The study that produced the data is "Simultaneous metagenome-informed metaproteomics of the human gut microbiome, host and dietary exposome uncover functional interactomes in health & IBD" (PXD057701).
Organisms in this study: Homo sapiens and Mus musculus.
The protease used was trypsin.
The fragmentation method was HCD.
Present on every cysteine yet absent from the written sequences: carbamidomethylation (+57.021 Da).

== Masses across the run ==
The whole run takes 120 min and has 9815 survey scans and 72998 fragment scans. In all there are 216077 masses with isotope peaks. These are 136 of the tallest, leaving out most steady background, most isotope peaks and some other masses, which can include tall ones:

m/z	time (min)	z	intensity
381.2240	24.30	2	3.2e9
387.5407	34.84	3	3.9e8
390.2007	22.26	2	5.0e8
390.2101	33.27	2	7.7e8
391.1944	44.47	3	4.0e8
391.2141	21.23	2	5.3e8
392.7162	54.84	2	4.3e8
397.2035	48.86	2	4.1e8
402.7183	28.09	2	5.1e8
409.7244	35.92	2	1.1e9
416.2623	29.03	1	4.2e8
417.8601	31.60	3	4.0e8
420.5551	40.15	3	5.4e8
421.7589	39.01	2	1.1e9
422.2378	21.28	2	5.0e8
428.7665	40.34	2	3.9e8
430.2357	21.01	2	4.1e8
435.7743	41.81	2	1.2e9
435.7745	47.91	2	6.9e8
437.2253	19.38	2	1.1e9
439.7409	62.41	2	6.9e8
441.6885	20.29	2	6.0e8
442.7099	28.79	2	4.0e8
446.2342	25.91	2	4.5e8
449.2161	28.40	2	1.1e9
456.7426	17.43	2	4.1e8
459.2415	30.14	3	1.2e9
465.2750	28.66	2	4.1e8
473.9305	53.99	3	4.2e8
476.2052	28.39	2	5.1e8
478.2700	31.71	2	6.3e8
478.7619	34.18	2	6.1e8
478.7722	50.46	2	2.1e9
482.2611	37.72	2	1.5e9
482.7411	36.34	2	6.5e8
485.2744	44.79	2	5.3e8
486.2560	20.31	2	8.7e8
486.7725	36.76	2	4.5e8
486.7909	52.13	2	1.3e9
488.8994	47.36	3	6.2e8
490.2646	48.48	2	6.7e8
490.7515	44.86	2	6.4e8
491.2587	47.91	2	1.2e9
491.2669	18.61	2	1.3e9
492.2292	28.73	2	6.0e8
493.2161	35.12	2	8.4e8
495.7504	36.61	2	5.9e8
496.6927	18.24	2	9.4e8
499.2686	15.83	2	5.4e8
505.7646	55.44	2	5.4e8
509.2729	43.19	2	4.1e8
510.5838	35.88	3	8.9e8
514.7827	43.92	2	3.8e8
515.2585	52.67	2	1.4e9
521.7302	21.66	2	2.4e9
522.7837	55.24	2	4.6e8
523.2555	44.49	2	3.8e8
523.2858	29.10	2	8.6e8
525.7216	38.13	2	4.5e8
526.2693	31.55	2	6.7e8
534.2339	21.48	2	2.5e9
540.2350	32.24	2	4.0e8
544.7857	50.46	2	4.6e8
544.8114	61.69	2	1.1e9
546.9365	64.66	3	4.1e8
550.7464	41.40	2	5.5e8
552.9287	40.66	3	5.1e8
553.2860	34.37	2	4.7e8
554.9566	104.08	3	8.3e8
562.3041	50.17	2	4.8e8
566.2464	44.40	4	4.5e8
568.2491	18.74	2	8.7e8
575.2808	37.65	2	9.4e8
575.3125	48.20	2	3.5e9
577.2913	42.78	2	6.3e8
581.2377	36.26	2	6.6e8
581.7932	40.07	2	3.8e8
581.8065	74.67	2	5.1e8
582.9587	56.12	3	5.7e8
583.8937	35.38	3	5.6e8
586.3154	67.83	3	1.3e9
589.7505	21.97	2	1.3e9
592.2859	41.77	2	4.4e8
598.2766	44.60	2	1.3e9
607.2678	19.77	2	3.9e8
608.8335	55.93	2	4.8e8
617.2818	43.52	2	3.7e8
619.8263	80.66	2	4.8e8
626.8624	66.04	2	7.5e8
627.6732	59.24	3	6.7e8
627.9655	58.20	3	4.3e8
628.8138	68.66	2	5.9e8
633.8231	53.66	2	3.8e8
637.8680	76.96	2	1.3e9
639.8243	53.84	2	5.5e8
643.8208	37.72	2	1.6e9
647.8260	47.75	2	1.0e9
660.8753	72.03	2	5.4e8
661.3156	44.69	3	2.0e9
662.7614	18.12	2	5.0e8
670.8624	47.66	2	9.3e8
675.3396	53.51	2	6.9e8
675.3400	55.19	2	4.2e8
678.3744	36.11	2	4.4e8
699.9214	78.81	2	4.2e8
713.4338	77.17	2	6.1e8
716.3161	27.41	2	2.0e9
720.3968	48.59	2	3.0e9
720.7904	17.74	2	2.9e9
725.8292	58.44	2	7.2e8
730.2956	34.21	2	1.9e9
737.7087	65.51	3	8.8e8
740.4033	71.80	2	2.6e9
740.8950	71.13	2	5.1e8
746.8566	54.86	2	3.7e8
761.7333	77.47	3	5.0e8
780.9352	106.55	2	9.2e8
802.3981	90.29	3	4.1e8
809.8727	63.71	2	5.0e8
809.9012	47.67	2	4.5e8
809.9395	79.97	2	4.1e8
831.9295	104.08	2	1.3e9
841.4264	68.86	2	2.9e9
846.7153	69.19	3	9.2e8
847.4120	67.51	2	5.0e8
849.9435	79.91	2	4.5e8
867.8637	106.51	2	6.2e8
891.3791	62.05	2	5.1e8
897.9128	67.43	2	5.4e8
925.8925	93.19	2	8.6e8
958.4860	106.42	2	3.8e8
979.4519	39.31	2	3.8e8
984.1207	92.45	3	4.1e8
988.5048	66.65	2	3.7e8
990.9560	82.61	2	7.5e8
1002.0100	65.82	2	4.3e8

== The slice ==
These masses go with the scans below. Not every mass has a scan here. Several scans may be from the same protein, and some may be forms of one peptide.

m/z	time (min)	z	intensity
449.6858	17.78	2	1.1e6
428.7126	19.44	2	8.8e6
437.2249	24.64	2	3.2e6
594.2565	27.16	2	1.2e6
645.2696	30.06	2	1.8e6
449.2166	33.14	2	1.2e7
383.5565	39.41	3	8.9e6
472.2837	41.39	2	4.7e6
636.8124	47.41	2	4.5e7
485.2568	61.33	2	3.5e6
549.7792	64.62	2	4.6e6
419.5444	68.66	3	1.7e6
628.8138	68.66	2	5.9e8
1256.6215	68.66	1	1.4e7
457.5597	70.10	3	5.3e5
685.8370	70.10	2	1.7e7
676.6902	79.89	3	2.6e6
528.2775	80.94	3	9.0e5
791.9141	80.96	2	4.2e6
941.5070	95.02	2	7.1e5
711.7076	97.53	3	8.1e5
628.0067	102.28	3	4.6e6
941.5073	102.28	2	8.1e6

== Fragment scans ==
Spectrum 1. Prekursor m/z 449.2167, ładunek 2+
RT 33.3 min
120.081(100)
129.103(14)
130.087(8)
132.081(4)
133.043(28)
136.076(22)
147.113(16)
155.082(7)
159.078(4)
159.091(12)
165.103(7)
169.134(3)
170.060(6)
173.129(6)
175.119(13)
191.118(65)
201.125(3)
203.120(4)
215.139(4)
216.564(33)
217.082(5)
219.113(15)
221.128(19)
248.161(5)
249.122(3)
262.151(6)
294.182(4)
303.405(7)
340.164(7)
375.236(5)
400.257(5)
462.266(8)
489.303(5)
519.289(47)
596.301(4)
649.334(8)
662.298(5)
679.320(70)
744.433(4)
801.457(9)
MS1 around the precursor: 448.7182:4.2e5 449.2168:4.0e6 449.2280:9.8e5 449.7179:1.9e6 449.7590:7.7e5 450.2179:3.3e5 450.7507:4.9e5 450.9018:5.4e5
ID: AFCGSLSR, near certain
Assigned peaks: 120.08 = imm(F); 679.32 = y(6); 191.12 = a(2); 519.29 = y(5); 133.04 = imm(C(cam)); 219.11 = b(2); 175.12 = y(1); 462.27 = y(4); 340.16 = y(6)²⁺; 262.15 = y(2); 173.13 = int SL-CO; 375.24 = y(3); 662.30 = y(6)-NH3; 201.13 = int SL

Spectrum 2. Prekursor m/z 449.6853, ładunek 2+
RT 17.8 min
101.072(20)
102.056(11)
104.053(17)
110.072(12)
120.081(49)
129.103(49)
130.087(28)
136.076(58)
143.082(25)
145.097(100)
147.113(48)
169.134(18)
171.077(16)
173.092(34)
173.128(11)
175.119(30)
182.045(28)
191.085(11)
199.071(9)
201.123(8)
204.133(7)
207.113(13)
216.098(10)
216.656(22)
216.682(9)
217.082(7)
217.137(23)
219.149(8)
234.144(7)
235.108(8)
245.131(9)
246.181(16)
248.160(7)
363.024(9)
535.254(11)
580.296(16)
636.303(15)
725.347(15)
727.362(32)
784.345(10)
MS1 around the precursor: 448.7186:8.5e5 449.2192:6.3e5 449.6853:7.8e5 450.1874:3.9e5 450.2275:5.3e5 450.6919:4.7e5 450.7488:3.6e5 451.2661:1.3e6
ID: DM(ox)TCEVK, near certain
Assigned peaks: 129.10 = y(1)-H2O; 147.11 = y(1); 130.09 = y(1)-NH3; 104.05 = imm(M); 246.18 = y(2); 636.30 = y(5); 535.25 = y(4); 102.06 = imm(E); 199.07 = b(2)-CH4SO

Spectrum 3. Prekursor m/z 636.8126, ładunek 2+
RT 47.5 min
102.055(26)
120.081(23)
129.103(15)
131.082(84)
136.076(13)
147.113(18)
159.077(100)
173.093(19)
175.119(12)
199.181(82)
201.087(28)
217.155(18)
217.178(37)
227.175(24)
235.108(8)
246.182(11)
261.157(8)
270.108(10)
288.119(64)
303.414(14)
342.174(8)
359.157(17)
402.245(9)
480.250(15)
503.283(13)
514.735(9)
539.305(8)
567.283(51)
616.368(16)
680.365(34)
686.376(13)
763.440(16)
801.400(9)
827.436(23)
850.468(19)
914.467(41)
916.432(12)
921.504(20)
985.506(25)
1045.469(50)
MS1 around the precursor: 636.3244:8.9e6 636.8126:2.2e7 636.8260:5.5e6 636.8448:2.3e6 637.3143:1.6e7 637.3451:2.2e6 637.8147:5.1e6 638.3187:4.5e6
ID: SAEASFLSSM(ox)VK, near certain
Assigned peaks: 159.08 = b(2); 131.08 = a(2); 288.12 = b(3); 567.28 = y(5); 914.47 = y(8); 680.37 = y(6); 201.09 = int AE; 102.06 = imm(E); 985.51 = y(9); 827.44 = y(7); 120.08 = imm(F); 921.50 = y(9)-CH4SO; 850.47 = y(8)-CH4SO; 173.09 = int AE-CO; 147.11 = y(1); 359.16 = b(4); 763.44 = y(7)-CH4SO; 616.37 = y(6)-CH4SO; 129.10 = y(1)-H2O; 480.25 = y(4); 503.28 = y(5)-CH4SO; 246.18 = y(2); 270.11 = b(3)-H2O; 235.11 = int SF

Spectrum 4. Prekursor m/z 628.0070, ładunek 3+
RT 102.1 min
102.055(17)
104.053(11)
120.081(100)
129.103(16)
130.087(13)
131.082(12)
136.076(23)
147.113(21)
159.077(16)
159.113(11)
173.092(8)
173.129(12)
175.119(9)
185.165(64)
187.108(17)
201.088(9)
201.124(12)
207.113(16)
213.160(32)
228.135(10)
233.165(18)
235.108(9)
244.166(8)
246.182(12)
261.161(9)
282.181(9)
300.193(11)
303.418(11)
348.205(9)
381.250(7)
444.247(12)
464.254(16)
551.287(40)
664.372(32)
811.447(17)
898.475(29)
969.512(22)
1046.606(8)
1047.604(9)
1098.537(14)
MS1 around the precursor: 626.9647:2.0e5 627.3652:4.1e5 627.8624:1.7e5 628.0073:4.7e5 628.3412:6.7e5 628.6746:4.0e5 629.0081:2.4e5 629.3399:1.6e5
ID: LVSVLNSAEASFLSSMVK, near certain
Assigned peaks: 120.08 = imm(F); 185.17 = a(2); 551.29 = y(5); 213.16 = b(2); 664.37 = y(6); 898.48 = y(8); 969.51 = y(9); 147.11 = y(1); 233.17 = int FL-CO; 811.45 = y(7); 102.06 = imm(E); 187.11 = int VS; 159.08 = int SA; 207.11 = int SF-CO; 129.10 = y(1)-H2O; 464.25 = y(4); 130.09 = y(1)-NH3; 201.12 = int LS; 246.18 = y(2); 173.13 = int LS-CO; 131.08 = int SA-CO; 300.19 = b(3); 159.11 = int VS-CO; 104.05 = imm(M); 228.14 = int LN; 261.16 = int FL; 282.18 = b(3)-H2O; 235.11 = int SF; 201.09 = int AE; 173.09 = int AE-CO; 381.25 = b(4)-H2O

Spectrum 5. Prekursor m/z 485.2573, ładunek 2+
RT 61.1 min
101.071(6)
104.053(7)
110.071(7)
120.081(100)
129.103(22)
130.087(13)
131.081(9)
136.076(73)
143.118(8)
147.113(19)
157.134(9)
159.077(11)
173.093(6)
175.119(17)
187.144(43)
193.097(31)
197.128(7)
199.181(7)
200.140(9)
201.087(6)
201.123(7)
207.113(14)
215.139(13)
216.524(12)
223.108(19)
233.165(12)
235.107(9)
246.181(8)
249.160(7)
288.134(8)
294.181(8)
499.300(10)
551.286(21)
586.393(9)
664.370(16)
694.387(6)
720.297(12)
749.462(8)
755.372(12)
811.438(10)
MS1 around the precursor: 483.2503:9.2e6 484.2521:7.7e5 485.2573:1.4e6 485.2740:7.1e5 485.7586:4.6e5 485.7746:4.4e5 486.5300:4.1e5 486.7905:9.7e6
Against scan 4, this peptide measures about 912.50 Da lighter. Shared peaks include that scan's y(1), y(2), y(5), y(6) and y(7).
ID: ASFLSSMVK, near certain
Assigned peaks: 120.08 = imm(F); 129.10 = y(1)-H2O; 551.29 = y(5); 147.11 = y(1); 664.37 = y(6); 130.09 = y(1)-NH3; 159.08 = b(2); 811.44 = y(7); 131.08 = a(2); 246.18 = y(2); 288.13 = b(3)-H2O; 104.05 = imm(M)

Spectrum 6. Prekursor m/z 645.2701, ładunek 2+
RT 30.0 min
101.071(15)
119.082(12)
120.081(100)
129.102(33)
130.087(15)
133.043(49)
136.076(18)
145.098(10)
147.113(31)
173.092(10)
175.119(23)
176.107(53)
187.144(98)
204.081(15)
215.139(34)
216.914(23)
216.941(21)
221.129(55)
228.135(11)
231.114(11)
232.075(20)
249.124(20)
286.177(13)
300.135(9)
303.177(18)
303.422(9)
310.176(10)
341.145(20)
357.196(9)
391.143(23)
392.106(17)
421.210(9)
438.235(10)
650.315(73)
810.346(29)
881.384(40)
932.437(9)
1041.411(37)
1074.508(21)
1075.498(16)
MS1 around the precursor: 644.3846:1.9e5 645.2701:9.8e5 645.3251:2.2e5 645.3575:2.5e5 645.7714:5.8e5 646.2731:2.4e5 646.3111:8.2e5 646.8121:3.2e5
ID: FTCACPDQYK, near certain
Assigned peaks: 120.08 = imm(F); 650.32 = y(5); 221.13 = a(2); 133.04 = imm(C(cam)); 881.38 = y(7); 1041.41 = y(8); 129.10 = y(1)-H2O; 147.11 = y(1); 810.35 = y(6); 391.14 = b(3)-H2O; 232.08 = int CA; 249.12 = b(2); 341.15 = int PDQ; 136.08 = imm(Y); 392.11 = int CAC; 101.07 = imm(Q); 204.08 = int CA-CO; 130.09 = y(1)-NH3; 231.11 = b(2)-H2O; 310.18 = y(2); 438.24 = y(3); 421.21 = y(3)-NH3

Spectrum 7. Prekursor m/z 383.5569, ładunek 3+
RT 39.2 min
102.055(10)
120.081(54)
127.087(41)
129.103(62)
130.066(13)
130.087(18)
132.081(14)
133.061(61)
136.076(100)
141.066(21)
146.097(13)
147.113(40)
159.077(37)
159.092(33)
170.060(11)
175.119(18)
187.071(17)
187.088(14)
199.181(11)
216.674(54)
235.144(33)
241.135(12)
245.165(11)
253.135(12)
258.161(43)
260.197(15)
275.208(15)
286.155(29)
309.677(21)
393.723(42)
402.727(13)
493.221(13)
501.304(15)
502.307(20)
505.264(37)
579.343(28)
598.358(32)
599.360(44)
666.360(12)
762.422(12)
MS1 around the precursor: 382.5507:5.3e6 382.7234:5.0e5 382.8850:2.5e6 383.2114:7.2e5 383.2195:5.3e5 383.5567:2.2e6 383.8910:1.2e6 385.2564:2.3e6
ID: RPGGHLVSVLN, likely
Assigned peaks: 133.06 = y(1); 393.72 = b(8)-H2O²⁺; 505.26 = b(5); 309.68 = b(6)²⁺; 402.73 = b(8)²⁺; 253.14 = b(5)²⁺

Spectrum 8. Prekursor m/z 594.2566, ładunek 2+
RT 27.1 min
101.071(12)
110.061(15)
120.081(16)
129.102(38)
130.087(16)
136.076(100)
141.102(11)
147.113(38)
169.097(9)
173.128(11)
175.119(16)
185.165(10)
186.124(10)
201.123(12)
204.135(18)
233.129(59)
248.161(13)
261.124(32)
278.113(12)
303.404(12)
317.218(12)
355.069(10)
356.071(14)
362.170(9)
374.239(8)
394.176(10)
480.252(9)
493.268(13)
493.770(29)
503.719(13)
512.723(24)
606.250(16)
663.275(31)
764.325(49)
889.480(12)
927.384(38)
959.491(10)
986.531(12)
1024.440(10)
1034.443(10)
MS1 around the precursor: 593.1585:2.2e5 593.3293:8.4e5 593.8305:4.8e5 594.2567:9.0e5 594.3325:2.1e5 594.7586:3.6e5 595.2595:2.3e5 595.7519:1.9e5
ID: YPYTGPDCSK, near certain
Assigned peaks: 136.08 = imm(Y); 233.13 = a(2); 764.33 = y(7); 147.11 = y(1); 927.38 = y(8); 129.10 = y(1)-H2O; 261.12 = b(2); 663.28 = y(6); 512.72 = y(9)²⁺; 130.09 = y(1)-NH3; 606.25 = y(5); 503.72 = y(9)-H2O²⁺; 1024.44 = y(9); 394.18 = y(3); 362.17 = int PYT

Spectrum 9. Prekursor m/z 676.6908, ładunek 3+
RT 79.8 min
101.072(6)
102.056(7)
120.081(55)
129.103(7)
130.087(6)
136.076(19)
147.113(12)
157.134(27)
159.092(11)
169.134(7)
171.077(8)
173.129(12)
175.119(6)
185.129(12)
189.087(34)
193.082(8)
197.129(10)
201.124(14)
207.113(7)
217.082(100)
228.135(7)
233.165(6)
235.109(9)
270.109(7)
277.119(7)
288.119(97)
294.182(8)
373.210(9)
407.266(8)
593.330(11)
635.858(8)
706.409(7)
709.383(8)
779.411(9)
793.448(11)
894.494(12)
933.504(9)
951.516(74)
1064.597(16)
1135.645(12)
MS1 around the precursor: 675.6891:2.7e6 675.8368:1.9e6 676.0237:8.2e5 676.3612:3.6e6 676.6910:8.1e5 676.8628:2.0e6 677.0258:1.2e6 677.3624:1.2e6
ID: RPGGHLVSVLNSAEASFLSS, toss-up
Assigned peaks: 120.08 = imm(F); 779.41 = b(16)-H2O²⁺; 193.08 = y(2); 635.86 = b(13)-H2O²⁺; 709.38 = b(14)²⁺; 102.06 = imm(E)

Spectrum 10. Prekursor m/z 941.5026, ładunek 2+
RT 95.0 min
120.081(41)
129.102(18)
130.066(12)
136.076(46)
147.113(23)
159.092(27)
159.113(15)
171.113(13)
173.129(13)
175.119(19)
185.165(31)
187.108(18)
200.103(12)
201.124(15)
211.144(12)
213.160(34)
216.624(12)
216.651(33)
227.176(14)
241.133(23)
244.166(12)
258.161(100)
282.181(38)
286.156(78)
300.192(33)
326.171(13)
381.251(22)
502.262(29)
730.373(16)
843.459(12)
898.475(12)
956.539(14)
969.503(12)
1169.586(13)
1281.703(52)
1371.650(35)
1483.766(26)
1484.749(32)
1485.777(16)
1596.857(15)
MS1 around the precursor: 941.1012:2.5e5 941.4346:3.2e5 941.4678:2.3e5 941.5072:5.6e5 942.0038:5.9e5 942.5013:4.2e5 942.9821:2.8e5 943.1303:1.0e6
The same neutral mass as scan 4, in a different charge state, but 7 min earlier. Recurring here: that scan's b(2), b(3), y(1), y(8) and y(9).
ID: LVSVLNSAEASFLSSMVK, very likely
Assigned peaks: 120.08 = imm(F); 282.18 = b(3)-H2O; 213.16 = b(2); 300.19 = b(3); 185.17 = a(2); 1483.77 = y(14); 147.11 = y(1); 381.25 = b(4)-H2O; 129.10 = y(1)-H2O; 1169.59 = y(11); 898.48 = y(8); 969.50 = y(9)

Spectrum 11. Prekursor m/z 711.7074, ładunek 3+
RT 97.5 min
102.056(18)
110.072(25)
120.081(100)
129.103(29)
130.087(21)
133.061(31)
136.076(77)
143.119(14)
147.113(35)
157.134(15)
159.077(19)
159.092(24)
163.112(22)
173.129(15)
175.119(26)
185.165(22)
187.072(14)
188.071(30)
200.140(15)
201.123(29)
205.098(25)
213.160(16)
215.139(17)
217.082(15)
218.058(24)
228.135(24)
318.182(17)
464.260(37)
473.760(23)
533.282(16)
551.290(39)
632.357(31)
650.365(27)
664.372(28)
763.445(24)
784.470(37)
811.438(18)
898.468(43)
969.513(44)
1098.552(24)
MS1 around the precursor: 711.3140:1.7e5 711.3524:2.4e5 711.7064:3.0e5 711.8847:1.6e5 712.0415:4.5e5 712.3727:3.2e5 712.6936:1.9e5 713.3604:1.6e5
Against scan 4, this peptide measures about 251.10 Da heavier. Recurring here: that scan's y(1), y(6), y(7), y(8) and y(9). Shifted by that mass: scan 4's b(2) to 464.26 (b(5) here), b(3) to 551.29 (b(6) here).
ID: GGHLVSVLNSAEASFLSSMVK, near certain
Assigned peaks: 120.08 = imm(F); 969.51 = y(9); 898.47 = y(8); 551.29 = b(6); 464.26 = b(5); 147.11 = y(1); 632.36 = b(7)-H2O; 129.10 = y(1)-H2O; 201.12 = int LS; 664.37 = y(6); 650.37 = b(7); 110.07 = imm(H); 1098.55 = y(10); 763.45 = b(8); 228.14 = int LN; 473.76 = b(10)-H2O²⁺; 185.17 = int LV-CO; 130.09 = y(1)-NH3; 159.08 = int SA; 102.06 = imm(E); 811.44 = y(7); 213.16 = int LV; 533.28 = b(6)-H2O; 200.14 = int LN-CO; 173.13 = int LS-CO

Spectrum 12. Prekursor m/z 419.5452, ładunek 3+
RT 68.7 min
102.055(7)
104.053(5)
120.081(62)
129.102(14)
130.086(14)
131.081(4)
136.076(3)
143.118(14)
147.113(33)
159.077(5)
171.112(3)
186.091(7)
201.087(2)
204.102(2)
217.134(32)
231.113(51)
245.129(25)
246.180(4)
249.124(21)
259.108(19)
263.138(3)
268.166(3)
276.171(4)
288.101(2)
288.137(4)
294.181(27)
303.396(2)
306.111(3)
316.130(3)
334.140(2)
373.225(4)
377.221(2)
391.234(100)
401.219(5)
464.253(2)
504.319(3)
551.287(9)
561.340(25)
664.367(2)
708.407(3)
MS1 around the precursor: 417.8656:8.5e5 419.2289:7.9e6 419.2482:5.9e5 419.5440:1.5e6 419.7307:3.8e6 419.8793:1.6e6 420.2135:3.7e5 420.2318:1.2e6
Relative to scan 3, the neutral mass is about 16.00 Da lighter. Shared peaks include scan 3's b(2), y(1) and y(2). Shifted by that mass: that scan's y(4) to 464.25, y(5) to 551.29, y(6) to 664.37.
ID: SAEASFLSSMVK, near certain
Assigned peaks: 120.08 = imm(F); 147.11 = y(1); 129.10 = y(1)-H2O; 130.09 = y(1)-NH3; 551.29 = y(5); 102.06 = imm(E); 104.05 = imm(M); 159.08 = b(2); 131.08 = a(2); 246.18 = y(2); 306.11 = int SSM; 464.25 = y(4); 664.37 = y(6); 288.10 = int SSM-H2O; 377.22 = y(3)

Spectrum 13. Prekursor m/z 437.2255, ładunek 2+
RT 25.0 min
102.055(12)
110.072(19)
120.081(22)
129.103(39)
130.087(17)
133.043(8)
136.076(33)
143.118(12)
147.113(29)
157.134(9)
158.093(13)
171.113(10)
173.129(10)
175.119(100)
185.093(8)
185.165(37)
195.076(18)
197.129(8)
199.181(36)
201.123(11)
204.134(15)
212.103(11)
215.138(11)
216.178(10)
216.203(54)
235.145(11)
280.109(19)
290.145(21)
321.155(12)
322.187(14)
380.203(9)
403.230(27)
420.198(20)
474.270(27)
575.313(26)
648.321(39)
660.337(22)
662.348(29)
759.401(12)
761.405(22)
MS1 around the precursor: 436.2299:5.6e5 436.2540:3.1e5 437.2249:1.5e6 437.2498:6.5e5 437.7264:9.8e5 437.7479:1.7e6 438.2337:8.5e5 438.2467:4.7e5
ID: NPSTALDR, near certain
Assigned peaks: 175.12 = y(1); 662.35 = y(6); 403.23 = y(3); 474.27 = y(4); 575.31 = y(5); 290.15 = y(2); 195.08 = b(2)-NH3; 158.09 = y(1)-NH3; 759.40 = y(7); 212.10 = b(2); 380.20 = y(7)²⁺

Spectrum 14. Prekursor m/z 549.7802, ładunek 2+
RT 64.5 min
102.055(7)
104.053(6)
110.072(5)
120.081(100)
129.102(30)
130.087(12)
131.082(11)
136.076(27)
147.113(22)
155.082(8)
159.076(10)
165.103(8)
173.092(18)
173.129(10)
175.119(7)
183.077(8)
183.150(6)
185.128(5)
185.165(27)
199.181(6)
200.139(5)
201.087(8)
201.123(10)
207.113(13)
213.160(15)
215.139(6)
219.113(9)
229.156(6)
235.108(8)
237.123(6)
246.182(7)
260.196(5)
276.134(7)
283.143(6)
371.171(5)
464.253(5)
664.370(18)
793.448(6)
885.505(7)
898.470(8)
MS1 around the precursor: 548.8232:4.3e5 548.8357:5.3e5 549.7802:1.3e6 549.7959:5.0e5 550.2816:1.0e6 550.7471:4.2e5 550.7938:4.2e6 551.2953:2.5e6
Relative to scan 5, the neutral mass is about 129.05 Da heavier. The peaks in common include that scan's y(1), y(2) and y(6).
ID: EASFLSSMVK, near certain
Assigned peaks: 120.08 = imm(F); 129.10 = y(1)-H2O; 147.11 = y(1); 664.37 = y(6); 173.09 = a(2); 207.11 = int SF-CO; 130.09 = y(1)-NH3; 131.08 = int AS-CO; 173.13 = int LS-CO; 159.08 = int AS; 201.12 = int LS; 235.11 = int SF; 898.47 = y(8); 201.09 = b(2); 183.08 = b(2)-H2O; 246.18 = y(2); 102.06 = a(1); 104.05 = imm(M); 229.16 = y(2)-NH3; 464.25 = y(4)

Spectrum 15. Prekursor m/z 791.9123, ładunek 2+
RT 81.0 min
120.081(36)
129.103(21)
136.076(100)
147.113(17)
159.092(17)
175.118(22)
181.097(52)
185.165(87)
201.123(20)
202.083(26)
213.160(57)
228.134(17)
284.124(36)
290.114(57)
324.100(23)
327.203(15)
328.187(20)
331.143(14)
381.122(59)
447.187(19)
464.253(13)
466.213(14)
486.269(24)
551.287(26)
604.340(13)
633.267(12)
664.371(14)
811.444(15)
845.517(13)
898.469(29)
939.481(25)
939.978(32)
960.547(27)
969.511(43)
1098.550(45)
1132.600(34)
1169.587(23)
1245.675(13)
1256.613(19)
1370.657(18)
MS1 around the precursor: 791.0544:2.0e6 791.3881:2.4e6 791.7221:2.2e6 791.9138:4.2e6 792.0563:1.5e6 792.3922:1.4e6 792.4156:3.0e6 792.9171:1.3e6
Relative to scan 10, this peptide measures about 299.18 Da lighter. The peaks in common include that scan's y(1), y(8), y(9) and y(11).
ID: VLNSAEASFLSSMVK, near certain
Assigned peaks: 185.17 = a(2); 213.16 = b(2); 1098.55 = y(10); 969.51 = y(9); 120.08 = imm(F); 898.47 = y(8); 551.29 = y(5); 1169.59 = y(11); 129.10 = y(1)-H2O; 1256.61 = y(12); 1370.66 = y(13); 147.11 = y(1); 327.20 = b(3); 811.44 = y(7); 664.37 = y(6); 464.25 = y(4)

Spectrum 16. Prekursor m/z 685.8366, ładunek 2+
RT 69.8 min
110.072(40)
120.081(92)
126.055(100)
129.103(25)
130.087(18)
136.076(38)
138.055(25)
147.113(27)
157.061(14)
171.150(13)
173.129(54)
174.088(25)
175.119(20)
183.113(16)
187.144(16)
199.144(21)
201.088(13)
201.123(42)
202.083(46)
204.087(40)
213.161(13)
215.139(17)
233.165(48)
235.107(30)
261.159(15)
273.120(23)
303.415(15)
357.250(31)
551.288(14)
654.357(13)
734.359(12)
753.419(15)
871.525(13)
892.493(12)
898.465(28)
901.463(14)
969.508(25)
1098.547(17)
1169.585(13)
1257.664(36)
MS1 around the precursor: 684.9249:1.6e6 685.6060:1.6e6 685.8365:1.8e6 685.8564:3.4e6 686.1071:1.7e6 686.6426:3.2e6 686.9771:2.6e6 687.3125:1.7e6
Against scan 12, this peptide measures about 114.04 Da heavier. Shared peaks include scan 12's y(1) and y(5). Moved by the same mass: that scan's b(2) to 273.12 (b(3) here).
ID: NSAEASFLSSMVK, near certain
Assigned peaks: 120.08 = imm(F); 202.08 = b(2); 898.47 = y(8); 147.11 = y(1); 129.10 = y(1)-H2O; 174.09 = a(2); 969.51 = y(9); 273.12 = b(3); 130.09 = y(1)-NH3; 1098.55 = y(10); 551.29 = y(5); 1169.59 = y(11)

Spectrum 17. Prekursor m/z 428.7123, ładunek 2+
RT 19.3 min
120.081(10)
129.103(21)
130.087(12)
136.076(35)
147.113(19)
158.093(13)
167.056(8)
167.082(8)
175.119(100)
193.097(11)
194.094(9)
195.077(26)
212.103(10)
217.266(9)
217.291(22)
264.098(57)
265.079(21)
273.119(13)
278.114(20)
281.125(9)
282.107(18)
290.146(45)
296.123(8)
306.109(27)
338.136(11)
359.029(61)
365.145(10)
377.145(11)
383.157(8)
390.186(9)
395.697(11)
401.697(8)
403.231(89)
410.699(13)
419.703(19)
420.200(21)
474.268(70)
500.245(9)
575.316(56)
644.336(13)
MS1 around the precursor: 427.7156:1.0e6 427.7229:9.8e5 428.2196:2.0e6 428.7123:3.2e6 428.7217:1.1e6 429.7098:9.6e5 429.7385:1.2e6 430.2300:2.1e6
Against scan 13, this peptide measures about 17.03 Da lighter. Recurring here: scan 13's y(1), y(2), y(3), y(4) and y(5). Moved by the same mass: scan 13's b(2) to 195.08.
ID: N(-nh3)PSTALDR, likely
Assigned peaks: 175.12 = y(1); 403.23 = y(3); 474.27 = y(4); 264.10 = b(3)-H2O; 575.32 = y(5); 290.15 = y(2); 195.08 = b(2); 420.20 = prec-NH3²⁺; 265.08 = b(3)-NH3; 419.70 = prec-H2O²⁺; 282.11 = b(3); 644.34 = y(6)-H2O; 158.09 = y(1)-NH3; 273.12 = y(2)-NH3; 365.15 = b(4)-H2O; 383.16 = b(4); 167.08 = a(2)

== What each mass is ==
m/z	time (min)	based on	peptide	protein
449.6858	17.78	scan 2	DM(ox)TCEVK	Reg3b
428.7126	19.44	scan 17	N(-nh3)PSTALDR (uncertain)	Reg3b, if the peptide is right
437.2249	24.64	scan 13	NPSTALDR	Reg3b
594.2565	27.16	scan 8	YPYTGPDCSK	Habp2
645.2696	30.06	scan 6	FTCACPDQYK	Habp2
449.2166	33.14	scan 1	AFCGSLSR	Reg3b
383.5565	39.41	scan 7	RPGGHLVSVLN (uncertain)	Reg3b, if the peptide is right
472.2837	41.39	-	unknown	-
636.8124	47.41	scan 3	SAEASFLSSM(ox)VK	Reg3b
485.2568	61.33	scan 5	ASFLSSMVK	Reg3b
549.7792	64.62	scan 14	EASFLSSMVK	Reg3b
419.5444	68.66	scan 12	SAEASFLSSMVK	Reg3b
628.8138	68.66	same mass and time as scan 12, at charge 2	SAEASFLSSMVK	Reg3b
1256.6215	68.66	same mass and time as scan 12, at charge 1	SAEASFLSSMVK	Reg3b
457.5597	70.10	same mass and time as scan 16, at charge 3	NSAEASFLSSMVK	Reg3b
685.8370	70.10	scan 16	NSAEASFLSSMVK	Reg3b
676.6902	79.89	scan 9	RPGGHLVSVLNSAEASFLSS (only a guess)	Reg3b, if the peptide is right
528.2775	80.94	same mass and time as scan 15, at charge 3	VLNSAEASFLSSMVK	Reg3b
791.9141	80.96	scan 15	VLNSAEASFLSSMVK	Reg3b
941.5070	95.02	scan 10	LVSVLNSAEASFLSSMVK	Reg3b
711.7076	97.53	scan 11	GGHLVSVLNSAEASFLSSMVK	Reg3b
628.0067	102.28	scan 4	LVSVLNSAEASFLSSMVK	Reg3b
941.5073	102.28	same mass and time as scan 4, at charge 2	LVSVLNSAEASFLSSMVK	Reg3b

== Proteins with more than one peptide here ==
- Scans 1, 2, 3, 4, 5, 10, 11, 12, 13, 14, 15 and 16: 10 peptides of Regenerating islet-derived protein 3-beta (Reg3b, P35230, Mus musculus). These scans cover residues 73-93, 136-151 and 160-166 of its 175 residues. Scans 7, 9 and 17 may belong here too.
- Scans 6 and 8: 2 peptides of Factor VII-activating protease (Habp2, Q8K0D2, Mus musculus). These scans cover residues 138-147 and 172-181 of its 558 residues.